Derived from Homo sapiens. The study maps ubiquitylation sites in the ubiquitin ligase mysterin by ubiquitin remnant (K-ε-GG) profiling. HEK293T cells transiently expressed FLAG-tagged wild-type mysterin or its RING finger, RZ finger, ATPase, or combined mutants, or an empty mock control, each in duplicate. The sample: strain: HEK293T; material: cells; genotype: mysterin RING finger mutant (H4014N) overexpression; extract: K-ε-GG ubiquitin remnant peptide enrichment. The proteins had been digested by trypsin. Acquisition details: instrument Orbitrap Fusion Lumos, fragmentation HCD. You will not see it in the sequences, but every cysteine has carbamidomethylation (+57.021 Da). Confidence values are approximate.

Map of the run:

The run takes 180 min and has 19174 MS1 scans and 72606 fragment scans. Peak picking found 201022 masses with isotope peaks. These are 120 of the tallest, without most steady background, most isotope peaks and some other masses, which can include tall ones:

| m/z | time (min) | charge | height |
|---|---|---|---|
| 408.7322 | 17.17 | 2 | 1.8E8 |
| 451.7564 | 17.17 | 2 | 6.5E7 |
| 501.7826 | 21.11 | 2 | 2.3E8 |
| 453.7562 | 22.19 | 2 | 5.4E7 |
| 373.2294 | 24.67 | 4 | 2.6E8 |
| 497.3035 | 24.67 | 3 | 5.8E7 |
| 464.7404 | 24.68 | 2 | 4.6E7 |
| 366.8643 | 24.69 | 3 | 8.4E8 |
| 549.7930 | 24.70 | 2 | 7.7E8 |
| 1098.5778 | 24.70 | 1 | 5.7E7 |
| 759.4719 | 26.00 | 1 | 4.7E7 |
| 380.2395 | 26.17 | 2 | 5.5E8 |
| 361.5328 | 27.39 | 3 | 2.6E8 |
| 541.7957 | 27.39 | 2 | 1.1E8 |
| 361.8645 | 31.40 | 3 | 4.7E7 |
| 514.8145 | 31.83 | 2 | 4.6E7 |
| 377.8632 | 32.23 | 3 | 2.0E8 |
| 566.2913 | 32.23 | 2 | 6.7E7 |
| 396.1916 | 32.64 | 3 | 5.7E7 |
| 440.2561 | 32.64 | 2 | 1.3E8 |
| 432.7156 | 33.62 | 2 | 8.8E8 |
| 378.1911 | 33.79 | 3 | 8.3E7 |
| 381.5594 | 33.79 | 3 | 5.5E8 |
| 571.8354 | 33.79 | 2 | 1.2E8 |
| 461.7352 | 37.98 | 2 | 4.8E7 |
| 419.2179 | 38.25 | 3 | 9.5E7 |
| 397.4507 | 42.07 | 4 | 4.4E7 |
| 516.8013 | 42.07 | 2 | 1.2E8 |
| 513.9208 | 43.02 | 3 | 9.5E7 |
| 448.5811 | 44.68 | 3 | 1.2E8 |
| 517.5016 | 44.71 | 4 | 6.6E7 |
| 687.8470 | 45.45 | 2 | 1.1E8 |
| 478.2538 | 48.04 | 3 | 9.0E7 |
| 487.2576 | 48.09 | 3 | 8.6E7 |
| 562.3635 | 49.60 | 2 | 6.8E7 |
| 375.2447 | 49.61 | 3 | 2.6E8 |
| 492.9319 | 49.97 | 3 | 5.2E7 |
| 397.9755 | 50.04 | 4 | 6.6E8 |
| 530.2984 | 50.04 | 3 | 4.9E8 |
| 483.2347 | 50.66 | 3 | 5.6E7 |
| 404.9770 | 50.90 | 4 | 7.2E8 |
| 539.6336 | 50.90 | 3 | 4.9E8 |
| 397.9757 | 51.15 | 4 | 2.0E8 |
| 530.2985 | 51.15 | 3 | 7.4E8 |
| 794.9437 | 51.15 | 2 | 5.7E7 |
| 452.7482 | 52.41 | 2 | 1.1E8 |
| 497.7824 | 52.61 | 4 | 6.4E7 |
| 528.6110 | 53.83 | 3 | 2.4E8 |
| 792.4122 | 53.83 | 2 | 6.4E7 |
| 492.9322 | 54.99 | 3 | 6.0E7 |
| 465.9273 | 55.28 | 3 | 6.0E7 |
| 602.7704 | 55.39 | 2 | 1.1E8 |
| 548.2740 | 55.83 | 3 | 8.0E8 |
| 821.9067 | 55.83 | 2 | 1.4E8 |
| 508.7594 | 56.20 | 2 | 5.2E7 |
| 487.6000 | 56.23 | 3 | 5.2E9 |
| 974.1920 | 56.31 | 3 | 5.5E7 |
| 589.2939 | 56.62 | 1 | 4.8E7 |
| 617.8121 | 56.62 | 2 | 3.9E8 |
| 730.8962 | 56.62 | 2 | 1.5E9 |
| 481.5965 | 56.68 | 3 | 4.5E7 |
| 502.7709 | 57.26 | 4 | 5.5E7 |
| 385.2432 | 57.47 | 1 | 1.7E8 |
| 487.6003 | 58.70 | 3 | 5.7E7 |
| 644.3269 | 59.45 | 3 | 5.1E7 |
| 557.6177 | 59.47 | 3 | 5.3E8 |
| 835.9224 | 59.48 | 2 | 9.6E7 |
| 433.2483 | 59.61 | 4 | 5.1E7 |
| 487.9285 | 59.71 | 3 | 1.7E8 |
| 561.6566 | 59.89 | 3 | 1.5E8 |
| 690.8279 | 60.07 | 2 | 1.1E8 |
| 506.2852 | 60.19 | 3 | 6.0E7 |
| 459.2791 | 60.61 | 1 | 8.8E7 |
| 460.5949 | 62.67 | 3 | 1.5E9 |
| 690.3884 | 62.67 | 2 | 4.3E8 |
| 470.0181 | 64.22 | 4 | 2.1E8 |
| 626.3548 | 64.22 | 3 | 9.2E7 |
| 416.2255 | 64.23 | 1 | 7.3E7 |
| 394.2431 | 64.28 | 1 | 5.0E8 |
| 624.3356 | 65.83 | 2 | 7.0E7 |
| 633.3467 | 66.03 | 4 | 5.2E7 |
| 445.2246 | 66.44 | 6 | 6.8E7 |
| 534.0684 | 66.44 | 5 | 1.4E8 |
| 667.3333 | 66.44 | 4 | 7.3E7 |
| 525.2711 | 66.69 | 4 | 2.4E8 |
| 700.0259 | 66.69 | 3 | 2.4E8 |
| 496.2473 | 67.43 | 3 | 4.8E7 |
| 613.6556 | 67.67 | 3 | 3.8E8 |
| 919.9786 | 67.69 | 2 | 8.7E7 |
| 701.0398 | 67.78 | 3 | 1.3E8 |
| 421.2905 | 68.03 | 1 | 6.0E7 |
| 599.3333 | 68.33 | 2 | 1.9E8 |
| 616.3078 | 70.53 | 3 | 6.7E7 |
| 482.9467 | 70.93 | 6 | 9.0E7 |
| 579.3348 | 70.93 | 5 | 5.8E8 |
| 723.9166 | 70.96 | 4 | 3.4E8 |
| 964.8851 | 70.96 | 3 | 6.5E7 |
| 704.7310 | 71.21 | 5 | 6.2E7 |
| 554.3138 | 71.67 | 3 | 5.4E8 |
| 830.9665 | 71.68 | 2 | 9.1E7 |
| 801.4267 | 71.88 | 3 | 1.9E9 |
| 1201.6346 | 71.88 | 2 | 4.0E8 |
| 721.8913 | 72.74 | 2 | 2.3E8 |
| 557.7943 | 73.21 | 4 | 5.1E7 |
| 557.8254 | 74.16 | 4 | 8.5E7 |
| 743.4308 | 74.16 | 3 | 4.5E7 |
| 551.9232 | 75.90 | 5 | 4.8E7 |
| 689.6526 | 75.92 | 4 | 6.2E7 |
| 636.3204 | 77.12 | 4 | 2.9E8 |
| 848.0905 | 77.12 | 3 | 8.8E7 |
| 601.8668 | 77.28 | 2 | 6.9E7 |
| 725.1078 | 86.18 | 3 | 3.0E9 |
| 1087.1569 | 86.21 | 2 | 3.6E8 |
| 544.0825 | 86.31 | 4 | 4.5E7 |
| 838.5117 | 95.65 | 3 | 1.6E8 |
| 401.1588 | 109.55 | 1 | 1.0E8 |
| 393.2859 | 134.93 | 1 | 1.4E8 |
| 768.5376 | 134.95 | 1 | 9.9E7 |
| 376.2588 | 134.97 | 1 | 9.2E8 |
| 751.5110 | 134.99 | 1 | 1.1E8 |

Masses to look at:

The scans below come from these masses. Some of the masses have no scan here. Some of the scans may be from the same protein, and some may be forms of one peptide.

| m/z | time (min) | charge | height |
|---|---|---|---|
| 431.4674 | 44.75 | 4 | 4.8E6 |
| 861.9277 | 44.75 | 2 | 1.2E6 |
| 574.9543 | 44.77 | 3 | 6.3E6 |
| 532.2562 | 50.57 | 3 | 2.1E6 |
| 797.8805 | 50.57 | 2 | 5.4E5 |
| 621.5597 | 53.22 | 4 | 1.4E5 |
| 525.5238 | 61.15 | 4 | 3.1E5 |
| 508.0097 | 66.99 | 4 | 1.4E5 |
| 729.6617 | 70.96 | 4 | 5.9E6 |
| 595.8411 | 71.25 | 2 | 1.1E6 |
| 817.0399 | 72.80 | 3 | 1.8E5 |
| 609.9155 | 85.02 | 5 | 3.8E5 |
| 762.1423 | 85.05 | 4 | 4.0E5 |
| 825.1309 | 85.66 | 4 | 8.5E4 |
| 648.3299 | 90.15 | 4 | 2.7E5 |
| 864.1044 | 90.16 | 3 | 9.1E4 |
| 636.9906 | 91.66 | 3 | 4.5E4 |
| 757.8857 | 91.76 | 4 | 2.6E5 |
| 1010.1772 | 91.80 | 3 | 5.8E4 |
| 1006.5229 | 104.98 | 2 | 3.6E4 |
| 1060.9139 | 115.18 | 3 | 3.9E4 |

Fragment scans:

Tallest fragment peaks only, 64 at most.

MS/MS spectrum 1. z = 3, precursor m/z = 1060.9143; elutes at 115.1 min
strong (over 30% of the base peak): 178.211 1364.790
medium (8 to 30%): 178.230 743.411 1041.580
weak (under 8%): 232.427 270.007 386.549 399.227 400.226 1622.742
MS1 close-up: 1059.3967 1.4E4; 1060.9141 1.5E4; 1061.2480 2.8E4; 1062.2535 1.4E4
Peak labels:
- 400.226: y3 +PQR
- 743.411: y6 +LET
- 1041.580: y9 +NAL
- 1364.790: y12 +PIL
- 399.227: b4
Best candidate: DIIGLAETGSGK[+114.0429]TGAFALPILNALLETPQR
Probability: 0.60
Next best: other, 0.40
Source protein: Probable ATP-dependent RNA helicase DDX47 (DDX47, Q9H0S4), if the peptide is right

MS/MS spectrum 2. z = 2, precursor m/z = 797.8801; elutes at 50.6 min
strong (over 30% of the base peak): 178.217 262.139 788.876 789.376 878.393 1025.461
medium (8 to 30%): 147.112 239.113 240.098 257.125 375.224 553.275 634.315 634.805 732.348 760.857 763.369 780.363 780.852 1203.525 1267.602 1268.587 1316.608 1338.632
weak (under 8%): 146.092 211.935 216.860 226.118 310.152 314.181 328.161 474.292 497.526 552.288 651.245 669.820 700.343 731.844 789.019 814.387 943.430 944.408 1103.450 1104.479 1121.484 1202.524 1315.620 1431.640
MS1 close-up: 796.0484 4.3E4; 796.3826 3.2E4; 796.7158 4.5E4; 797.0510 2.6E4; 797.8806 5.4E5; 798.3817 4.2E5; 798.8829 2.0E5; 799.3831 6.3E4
Peak labels:
- 147.112: y1 +K
- 262.139: y2 +D
- 375.224: y3 +L
- 474.292: y4 +V
- 634.315: y5 +C
- 763.369: y6 +E
- 878.393: y7 +D
- 1025.461: y8 +F
- 1267.602: y9 +K[+114.0429]
- 1338.632: y10 +A
- 669.820: y10++
- 257.125: b2 +QQ
- 328.161: b3 +A
- 239.113: b2-H2O
- 240.098: b2-NH3
- 310.152: b3-H2O
- 552.288: b4-H2O
- 553.275: b4-NH3
- 700.343: b5-NH3
- 814.387: b6-H2O
- 943.430: b7-H2O
- 944.408: b7-NH3
- 1103.450: b8-H2O
- 1202.524: b9-H2O
- 1203.525: b9-NH3
- 1315.620: b10-H2O
- 1316.608: b10-NH3
- 1431.640: b11-NH3
- 788.876: precursor-H2O++
- 789.376: precursor-NH3++
- 314.181: AK[+114.0429] internal
Best candidate: QQAK[+114.0429]FDECVLDK
Probability: 0.99
Source protein: NADH dehydrogenase [ubiquinone] 1 alpha subcomplex subunit 8 (NDUFA8, P51970)

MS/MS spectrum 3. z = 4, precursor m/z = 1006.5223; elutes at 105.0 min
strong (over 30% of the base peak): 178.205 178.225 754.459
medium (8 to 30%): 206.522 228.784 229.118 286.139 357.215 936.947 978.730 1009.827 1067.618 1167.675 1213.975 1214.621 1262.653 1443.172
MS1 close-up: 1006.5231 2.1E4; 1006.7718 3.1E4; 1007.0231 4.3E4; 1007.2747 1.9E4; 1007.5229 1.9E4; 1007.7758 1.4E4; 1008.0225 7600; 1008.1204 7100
Peak labels:
- 754.459: y7
- 1067.618: y10 +EAI
- 1167.675: y20++
- 229.118: b2 +DL
- 286.139: b3 +G
Best candidate: DLGVTDVLCEACDQLGWTKPTK[+114.0429]IQIEAIPLALQGR
Probability: 0.35
Next best: DLGVTDVLCEACDQLGWTK[+114.0429]PTKIQIEAIPLALQGR, 0.20; other, 0.45
Same sequence; the site is what is uncertain.
Source protein: Probable ATP-dependent RNA helicase DDX47 (DDX47, Q9H0S4), if the peptide is right

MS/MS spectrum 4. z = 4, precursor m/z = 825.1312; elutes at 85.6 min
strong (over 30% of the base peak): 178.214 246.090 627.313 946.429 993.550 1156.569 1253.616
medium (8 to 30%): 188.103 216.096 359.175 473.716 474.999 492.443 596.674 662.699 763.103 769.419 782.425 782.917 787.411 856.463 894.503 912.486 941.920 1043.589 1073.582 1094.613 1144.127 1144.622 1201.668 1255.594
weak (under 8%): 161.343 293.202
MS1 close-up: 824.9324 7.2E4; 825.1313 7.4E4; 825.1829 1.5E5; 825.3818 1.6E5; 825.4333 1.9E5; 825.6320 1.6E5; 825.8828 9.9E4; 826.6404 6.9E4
Peak labels:
- 946.429: y8
- 473.716: y8++
- 1156.569: y10 +PL
- 1253.616: y11 +P
- 627.313: y11++
- 246.090: b2 +MN
- 359.175: b3 +L
Best candidate: MNLFSLCQK[+114.0429]IEQCDYPPLPGEHYSEK
Probability: 0.60
Next best: other, 0.40
Source protein: Serine/threonine-protein kinase Nek6 (NEK6, Q9HC98), if the peptide is right

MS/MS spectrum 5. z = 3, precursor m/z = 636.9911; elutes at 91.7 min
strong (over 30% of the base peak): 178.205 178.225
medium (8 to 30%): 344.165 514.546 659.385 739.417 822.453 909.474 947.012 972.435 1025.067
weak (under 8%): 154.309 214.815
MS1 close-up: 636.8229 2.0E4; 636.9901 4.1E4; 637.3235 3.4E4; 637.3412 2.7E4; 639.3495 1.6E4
Peak labels:
- 659.385: y4
- 822.453: y5 +Y
- 909.474: y6 +S
Best candidate: LPVMMDEALSYLEK[+114.0429]R
Probability: 0.60
Next best: other, 0.40
Source protein: Dolichyl-phosphate beta-glucosyltransferase (ALG5, Q9Y673), if the peptide is right

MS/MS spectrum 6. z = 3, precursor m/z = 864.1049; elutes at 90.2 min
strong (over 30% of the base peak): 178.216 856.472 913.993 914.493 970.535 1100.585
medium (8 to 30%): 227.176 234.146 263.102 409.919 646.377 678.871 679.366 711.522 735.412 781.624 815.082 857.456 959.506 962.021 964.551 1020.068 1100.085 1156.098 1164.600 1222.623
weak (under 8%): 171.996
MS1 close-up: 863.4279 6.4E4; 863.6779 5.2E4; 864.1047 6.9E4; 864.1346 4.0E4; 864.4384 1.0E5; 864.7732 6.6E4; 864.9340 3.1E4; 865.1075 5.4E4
Peak labels:
- 234.146: y2 +SK
- 646.377: y6
- 678.871: y12++
- 735.412: y13++ +L
- 856.472: y14++ +K[+114.0429]
- 913.993: y15++ +D
- 970.535: y16++ +L
- 1020.068: y17++ +V
- 1100.085: y18++ +C
- 1164.600: y19++ +E
- 815.082: y20+++ +D
- 263.102: b2 +FD
- 962.021: y16-NH3++
- 1156.098: y19-NH3++
- 914.493: y15++ M+1
- 1100.585: y18++ M+1
Best candidate: FDECVLDK[+114.0429]LGWVRPDLGELSK
Probability: 0.99
Source protein: NADH dehydrogenase [ubiquinone] 1 alpha subcomplex subunit 8 (NDUFA8, P51970)

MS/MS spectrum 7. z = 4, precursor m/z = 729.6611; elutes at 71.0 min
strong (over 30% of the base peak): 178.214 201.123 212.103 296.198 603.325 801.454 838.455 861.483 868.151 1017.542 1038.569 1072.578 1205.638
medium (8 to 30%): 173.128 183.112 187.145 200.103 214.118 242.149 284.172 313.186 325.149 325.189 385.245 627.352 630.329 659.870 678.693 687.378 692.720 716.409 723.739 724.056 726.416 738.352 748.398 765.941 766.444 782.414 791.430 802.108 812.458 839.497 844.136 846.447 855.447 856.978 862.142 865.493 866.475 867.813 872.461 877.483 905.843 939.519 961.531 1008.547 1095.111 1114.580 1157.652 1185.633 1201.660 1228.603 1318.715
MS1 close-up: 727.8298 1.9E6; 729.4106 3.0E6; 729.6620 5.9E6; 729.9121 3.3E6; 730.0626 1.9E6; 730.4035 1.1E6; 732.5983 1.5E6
Peak labels: no assignments
Best candidate: unidentified

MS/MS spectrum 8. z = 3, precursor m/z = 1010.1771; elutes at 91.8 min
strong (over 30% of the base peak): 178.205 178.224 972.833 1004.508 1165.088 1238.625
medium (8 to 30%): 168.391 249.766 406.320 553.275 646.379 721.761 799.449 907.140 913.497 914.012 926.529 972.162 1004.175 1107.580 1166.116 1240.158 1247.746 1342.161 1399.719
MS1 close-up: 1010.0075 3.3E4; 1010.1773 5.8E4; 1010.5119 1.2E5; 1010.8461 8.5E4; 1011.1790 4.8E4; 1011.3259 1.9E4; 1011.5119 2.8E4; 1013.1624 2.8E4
Peak labels:
- 646.379: y6
- 799.449: y14++
- 913.497: y16++ +LD
- 1107.580: y19++ +ECV
- 1165.088: y20++ +D
- 1238.625: y21++ +F
- 553.275: b4
- 1004.175: precursor-H2O+++
- 1004.508: precursor-NH3+++
Best candidate: [-17.0265]-QQAK[+114.0429]FDECVLDKLGWVRPDLGELSK
Probability: 0.90
Source protein: NADH dehydrogenase [ubiquinone] 1 alpha subcomplex subunit 8 (NDUFA8, P51970)

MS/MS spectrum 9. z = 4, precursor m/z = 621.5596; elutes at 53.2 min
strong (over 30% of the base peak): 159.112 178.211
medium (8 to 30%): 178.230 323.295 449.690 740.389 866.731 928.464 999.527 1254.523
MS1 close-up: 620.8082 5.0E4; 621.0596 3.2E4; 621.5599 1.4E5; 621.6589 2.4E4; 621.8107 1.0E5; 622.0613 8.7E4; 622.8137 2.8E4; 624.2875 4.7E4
Peak labels:
- 740.389: y6
- 928.464: y8 +ST
- 999.527: y9 +A
- 159.112: a2
Best candidate: SVDK[+114.0429]QHAVINYDASTDEHLVK
Probability: 0.60
Next best: other, 0.40
Source protein: Centrosomal protein of 170 kDa (CEP170, Q5SW79), if the peptide is right

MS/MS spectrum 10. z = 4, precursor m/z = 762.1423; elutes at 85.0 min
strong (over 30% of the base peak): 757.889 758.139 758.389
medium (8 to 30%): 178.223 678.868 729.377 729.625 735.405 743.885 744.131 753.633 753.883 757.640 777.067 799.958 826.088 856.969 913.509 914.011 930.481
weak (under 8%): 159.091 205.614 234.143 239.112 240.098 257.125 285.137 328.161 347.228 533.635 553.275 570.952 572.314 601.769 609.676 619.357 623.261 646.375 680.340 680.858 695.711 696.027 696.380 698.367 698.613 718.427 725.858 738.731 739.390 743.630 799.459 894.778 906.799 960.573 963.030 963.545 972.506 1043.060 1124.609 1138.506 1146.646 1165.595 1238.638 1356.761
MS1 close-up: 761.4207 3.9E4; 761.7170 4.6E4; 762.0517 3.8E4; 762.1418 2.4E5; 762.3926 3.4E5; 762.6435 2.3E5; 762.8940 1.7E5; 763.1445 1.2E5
Relative to scan 8, this peptide measures about 17.03 Da heavier. The peaks in common include scan 8's y6, y14++, y16++ and y21++.
Peak labels:
- 234.143: y2 +SK
- 347.228: y3 +L
- 646.375: y6 +LGE
- 678.868: y12++
- 735.405: y13++ +L
- 799.459: y14++ +K
- 856.969: y15++ +D
- 913.509: y16++ +L
- 1043.060: y18++ +CV
- 695.711: y18+++
- 738.731: y19+++ +E
- 777.067: y20+++ +D
- 1238.638: y21++ +F
- 826.088: y21+++
- 906.799: y22+++ +K[+114.0429]
- 930.481: y23+++ +A
- 257.125: b2 +QQ
- 328.161: b3 +A
- 239.112: b2-H2O
- 240.098: b2-NH3
- 553.275: b4-NH3
- 601.769: b9-H2O++
- 757.640: precursor-H2O++++
- 757.889: precursor-NH3++++
- 159.091: imm W
- 758.139: precursor-NH3++++ M+1
- 758.389: precursor-NH3++++ M+2
- 799.958: y14++ M+1
- 914.011: y16++ M+1
Best candidate: QQAK[+114.0429]FDECVLDKLGWVRPDLGELSK
Probability: 0.99
Source protein: NADH dehydrogenase [ubiquinone] 1 alpha subcomplex subunit 8 (NDUFA8, P51970)

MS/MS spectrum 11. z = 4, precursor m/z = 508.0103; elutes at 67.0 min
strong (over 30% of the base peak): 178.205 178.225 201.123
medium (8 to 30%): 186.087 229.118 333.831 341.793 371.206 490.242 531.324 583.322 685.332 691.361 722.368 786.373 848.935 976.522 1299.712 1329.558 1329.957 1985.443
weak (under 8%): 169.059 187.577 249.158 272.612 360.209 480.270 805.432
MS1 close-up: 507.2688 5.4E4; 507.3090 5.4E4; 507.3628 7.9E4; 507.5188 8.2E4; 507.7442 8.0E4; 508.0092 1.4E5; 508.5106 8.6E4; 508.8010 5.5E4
Peak labels:
- 531.324: y4
- 976.522: y8
- 691.361: y10++ +YK[+114.0429]
- 848.935: y13++ +SEV
- 186.087: b2 +GQ
- 169.059: b2-NH3
Best candidate: GQFSEVYK[+114.0429]ATCLLDRK
Probability: 0.90
Source protein: Serine/threonine-protein kinase Nek6 (NEK6, Q9HC98)

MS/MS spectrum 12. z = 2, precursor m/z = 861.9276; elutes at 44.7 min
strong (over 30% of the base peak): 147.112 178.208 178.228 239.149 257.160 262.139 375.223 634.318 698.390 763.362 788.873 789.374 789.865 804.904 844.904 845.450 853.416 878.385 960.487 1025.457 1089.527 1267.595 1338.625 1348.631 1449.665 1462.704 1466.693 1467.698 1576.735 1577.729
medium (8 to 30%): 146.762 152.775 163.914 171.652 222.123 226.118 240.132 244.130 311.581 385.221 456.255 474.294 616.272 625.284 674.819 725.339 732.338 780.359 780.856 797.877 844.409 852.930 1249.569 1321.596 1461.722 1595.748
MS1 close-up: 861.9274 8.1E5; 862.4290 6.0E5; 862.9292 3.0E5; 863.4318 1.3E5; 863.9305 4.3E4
Compared with scan 2, this peptide measures about 128.10 Da heavier. Shared peaks include that scan's y3, y4, y5, y6, y7, y8, y9 and y10. Moved by the same mass: that scan's b2 to 385.221 (b3 here), b3 to 456.255 (b4 here).
Peak labels:
- 147.112: y1 +K
- 262.139: y2 +D
- 375.223: y3 +L
- 474.294: y4 +V
- 634.318: y5 +C
- 763.362: y6 +E
- 878.385: y7 +D
- 1025.457: y8 +F
- 1267.595: y9 +K[+114.0429]
- 1338.625: y10 +A
- 1466.693: y11 +Q
- 797.877: y12++ +Q
- 257.160: b2 +KQ
- 385.221: b3 +Q
- 456.255: b4 +A
- 698.390: b5 +K[+114.0429]
- 845.450: b6 +F
- 960.487: b7 +D
- 1089.527: b8 +E
- 1249.569: b9 +C
- 625.284: b9++
- 1348.631: b10 +V
- 674.819: b10++
- 1461.722: b11 +L
- 1576.735: b12 +D
- 788.873: b12++
- 244.130: y2-H2O
- 1321.596: y10-NH3
- 1449.665: y11-NH3
- 725.339: y11-NH3++
- 1577.729: y12-NH3
- 789.374: y12-NH3++
- 239.149: b2-H2O
- 240.132: b2-NH3
- 616.272: b9-H2O++
- 780.359: b12-NH3++
- 852.930: precursor-H2O++
- 853.416: precursor-NH3++
- 780.856: b12-NH3++ M+1
- 1467.698: y11 M+1
Best candidate: KQQAK[+114.0429]FDECVLDK
Probability: 0.99
Source protein: NADH dehydrogenase [ubiquinone] 1 alpha subcomplex subunit 8 (NDUFA8, P51970)

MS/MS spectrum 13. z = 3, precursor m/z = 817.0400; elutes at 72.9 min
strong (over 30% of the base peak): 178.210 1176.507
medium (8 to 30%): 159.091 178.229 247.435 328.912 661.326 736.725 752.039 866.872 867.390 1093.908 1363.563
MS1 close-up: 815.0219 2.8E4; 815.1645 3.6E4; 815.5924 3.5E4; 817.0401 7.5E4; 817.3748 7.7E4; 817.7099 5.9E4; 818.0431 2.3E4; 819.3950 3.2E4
Peak labels:
- 661.326: y4
- 1176.507: y9
- 866.872: y13++
- 159.091: imm W
Best candidate: GTPLYGQPSWWGDDEVDEK[+114.0429]R
Probability: 0.60
Next best: other, 0.40
Source protein: Centrosomal protein of 170 kDa (CEP170, Q5SW79), if the peptide is right

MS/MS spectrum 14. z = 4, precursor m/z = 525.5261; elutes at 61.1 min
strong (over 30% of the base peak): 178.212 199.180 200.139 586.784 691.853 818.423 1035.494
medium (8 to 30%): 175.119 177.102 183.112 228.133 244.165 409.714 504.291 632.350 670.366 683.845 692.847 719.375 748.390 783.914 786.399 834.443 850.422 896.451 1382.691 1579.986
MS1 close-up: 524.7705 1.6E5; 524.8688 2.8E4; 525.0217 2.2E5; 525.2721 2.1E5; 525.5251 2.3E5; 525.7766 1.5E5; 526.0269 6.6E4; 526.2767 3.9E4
Peak labels:
- 175.119: y1 +R
- 504.291: y3 +SK[+114.0429]
- 632.350: y4 +Q
- 719.375: y5 +S
- 850.422: y6 +M
- 1035.494: y8 +GQ
- 586.784: y9++ +H
- 1382.691: y11 +PL
- 691.853: y11++
- 748.390: y12++ +I
- 783.914: y13++ +A
- 834.443: y14++ +T
- 228.133: b2 +NL
- 200.139: a2
Best candidate: NLGFTAIPLHGQMSQSK[+114.0429]R
Probability: 0.99
Source protein: Probable ATP-dependent RNA helicase DDX47 (DDX47, Q9H0S4)

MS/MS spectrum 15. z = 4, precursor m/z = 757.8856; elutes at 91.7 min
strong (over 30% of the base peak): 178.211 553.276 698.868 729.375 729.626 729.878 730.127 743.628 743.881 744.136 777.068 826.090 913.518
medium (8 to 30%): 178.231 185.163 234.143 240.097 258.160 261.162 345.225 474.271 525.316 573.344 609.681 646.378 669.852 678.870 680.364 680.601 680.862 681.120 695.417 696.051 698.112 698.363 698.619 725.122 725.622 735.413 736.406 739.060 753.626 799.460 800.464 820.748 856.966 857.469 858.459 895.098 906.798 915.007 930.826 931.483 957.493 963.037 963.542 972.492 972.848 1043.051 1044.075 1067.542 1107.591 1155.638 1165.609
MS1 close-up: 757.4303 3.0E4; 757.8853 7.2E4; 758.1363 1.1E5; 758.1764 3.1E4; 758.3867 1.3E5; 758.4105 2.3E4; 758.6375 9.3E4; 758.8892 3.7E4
The same neutral mass as scan 8, at another charge and at about the same time. The peaks in common include scan 8's b4, y6, y14++, y16++ and y19++.
Peak labels:
- 234.143: y2 +SK
- 646.378: y6
- 858.459: y8 +PD
- 678.870: y12++
- 735.413: y13++ +L
- 799.460: y14++ +K
- 856.966: y15++ +D
- 913.518: y16++ +L
- 963.037: y17++ +V
- 1043.051: y18++ +C
- 1107.591: y19++ +E
- 777.068: y20+++ +D
- 826.090: y21+++ +F
- 906.798: y22+++ +K[+114.0429]
- 698.112: y23++++ +A
- 730.127: y24++++ +Q
- 240.097: b2 +[-17.0265]-QQ
- 553.276: b4 +AK[+114.0429]
- 669.852: y12-H2O++
- 753.626: precursor-NH3++++
- 698.363: y23++++ M+1
- 698.619: y23++++ M+2
- 698.868: y23++++ M+3
- 857.469: y15++ M+1
- 963.542: y17++ M+1
Best candidate: [-17.0265]-QQAK[+114.0429]FDECVLDKLGWVRPDLGELSK
Probability: 0.99
Source protein: NADH dehydrogenase [ubiquinone] 1 alpha subcomplex subunit 8 (NDUFA8, P51970)

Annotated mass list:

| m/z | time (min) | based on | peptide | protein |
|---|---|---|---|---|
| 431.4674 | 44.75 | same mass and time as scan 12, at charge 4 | KQQAK[+114.0429]FDECVLDK | NDUFA8 |
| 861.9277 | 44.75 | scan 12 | KQQAK[+114.0429]FDECVLDK | NDUFA8 |
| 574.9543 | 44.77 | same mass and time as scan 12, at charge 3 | KQQAK[+114.0429]FDECVLDK | NDUFA8 |
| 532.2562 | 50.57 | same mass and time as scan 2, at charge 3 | QQAK[+114.0429]FDECVLDK | NDUFA8 |
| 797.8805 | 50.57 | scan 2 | QQAK[+114.0429]FDECVLDK | NDUFA8 |
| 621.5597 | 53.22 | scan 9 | SVDK[+114.0429]QHAVINYDASTDEHLVK (uncertain) | CEP170, if the peptide is right |
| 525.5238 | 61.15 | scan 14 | NLGFTAIPLHGQMSQSK[+114.0429]R | DDX47 |
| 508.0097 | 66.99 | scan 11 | GQFSEVYK[+114.0429]ATCLLDRK | NEK6 |
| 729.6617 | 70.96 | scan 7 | no label | - |
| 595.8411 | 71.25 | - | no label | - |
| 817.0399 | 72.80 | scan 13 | GTPLYGQPSWWGDDEVDEK[+114.0429]R (uncertain) | CEP170, if the peptide is right |
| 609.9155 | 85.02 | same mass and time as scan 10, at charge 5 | QQAK[+114.0429]FDECVLDKLGWVRPDLGELSK | NDUFA8 |
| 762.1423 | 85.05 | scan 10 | QQAK[+114.0429]FDECVLDKLGWVRPDLGELSK | NDUFA8 |
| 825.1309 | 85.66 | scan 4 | MNLFSLCQK[+114.0429]IEQCDYPPLPGEHYSEK (uncertain) | NEK6, if the peptide is right |
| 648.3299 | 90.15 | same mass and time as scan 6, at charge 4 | FDECVLDK[+114.0429]LGWVRPDLGELSK | NDUFA8 |
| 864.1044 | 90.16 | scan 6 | FDECVLDK[+114.0429]LGWVRPDLGELSK | NDUFA8 |
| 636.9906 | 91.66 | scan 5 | LPVMMDEALSYLEK[+114.0429]R (uncertain) | ALG5, if the peptide is right |
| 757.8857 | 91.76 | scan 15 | [-17.0265]-QQAK[+114.0429]FDECVLDKLGWVRPDLGELSK | NDUFA8 |
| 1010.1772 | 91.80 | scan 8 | [-17.0265]-QQAK[+114.0429]FDECVLDKLGWVRPDLGELSK | NDUFA8 |
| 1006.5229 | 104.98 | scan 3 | DLGVTDVLCEACDQLGWTKPTK[+114.0429]IQIEAIPLALQGR (only a guess) | DDX47, if the peptide is right |
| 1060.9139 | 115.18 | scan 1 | DIIGLAETGSGK[+114.0429]TGAFALPILNALLETPQR (uncertain) | DDX47, if the peptide is right |

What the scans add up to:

- Scans 2, 6, 8, 10, 12 and 15: 4 peptides of NADH dehydrogenase [ubiquinone] 1 alpha subcomplex subunit 8 (NDUFA8, P51970). These scans cover residues 102-127 of its 172 residues.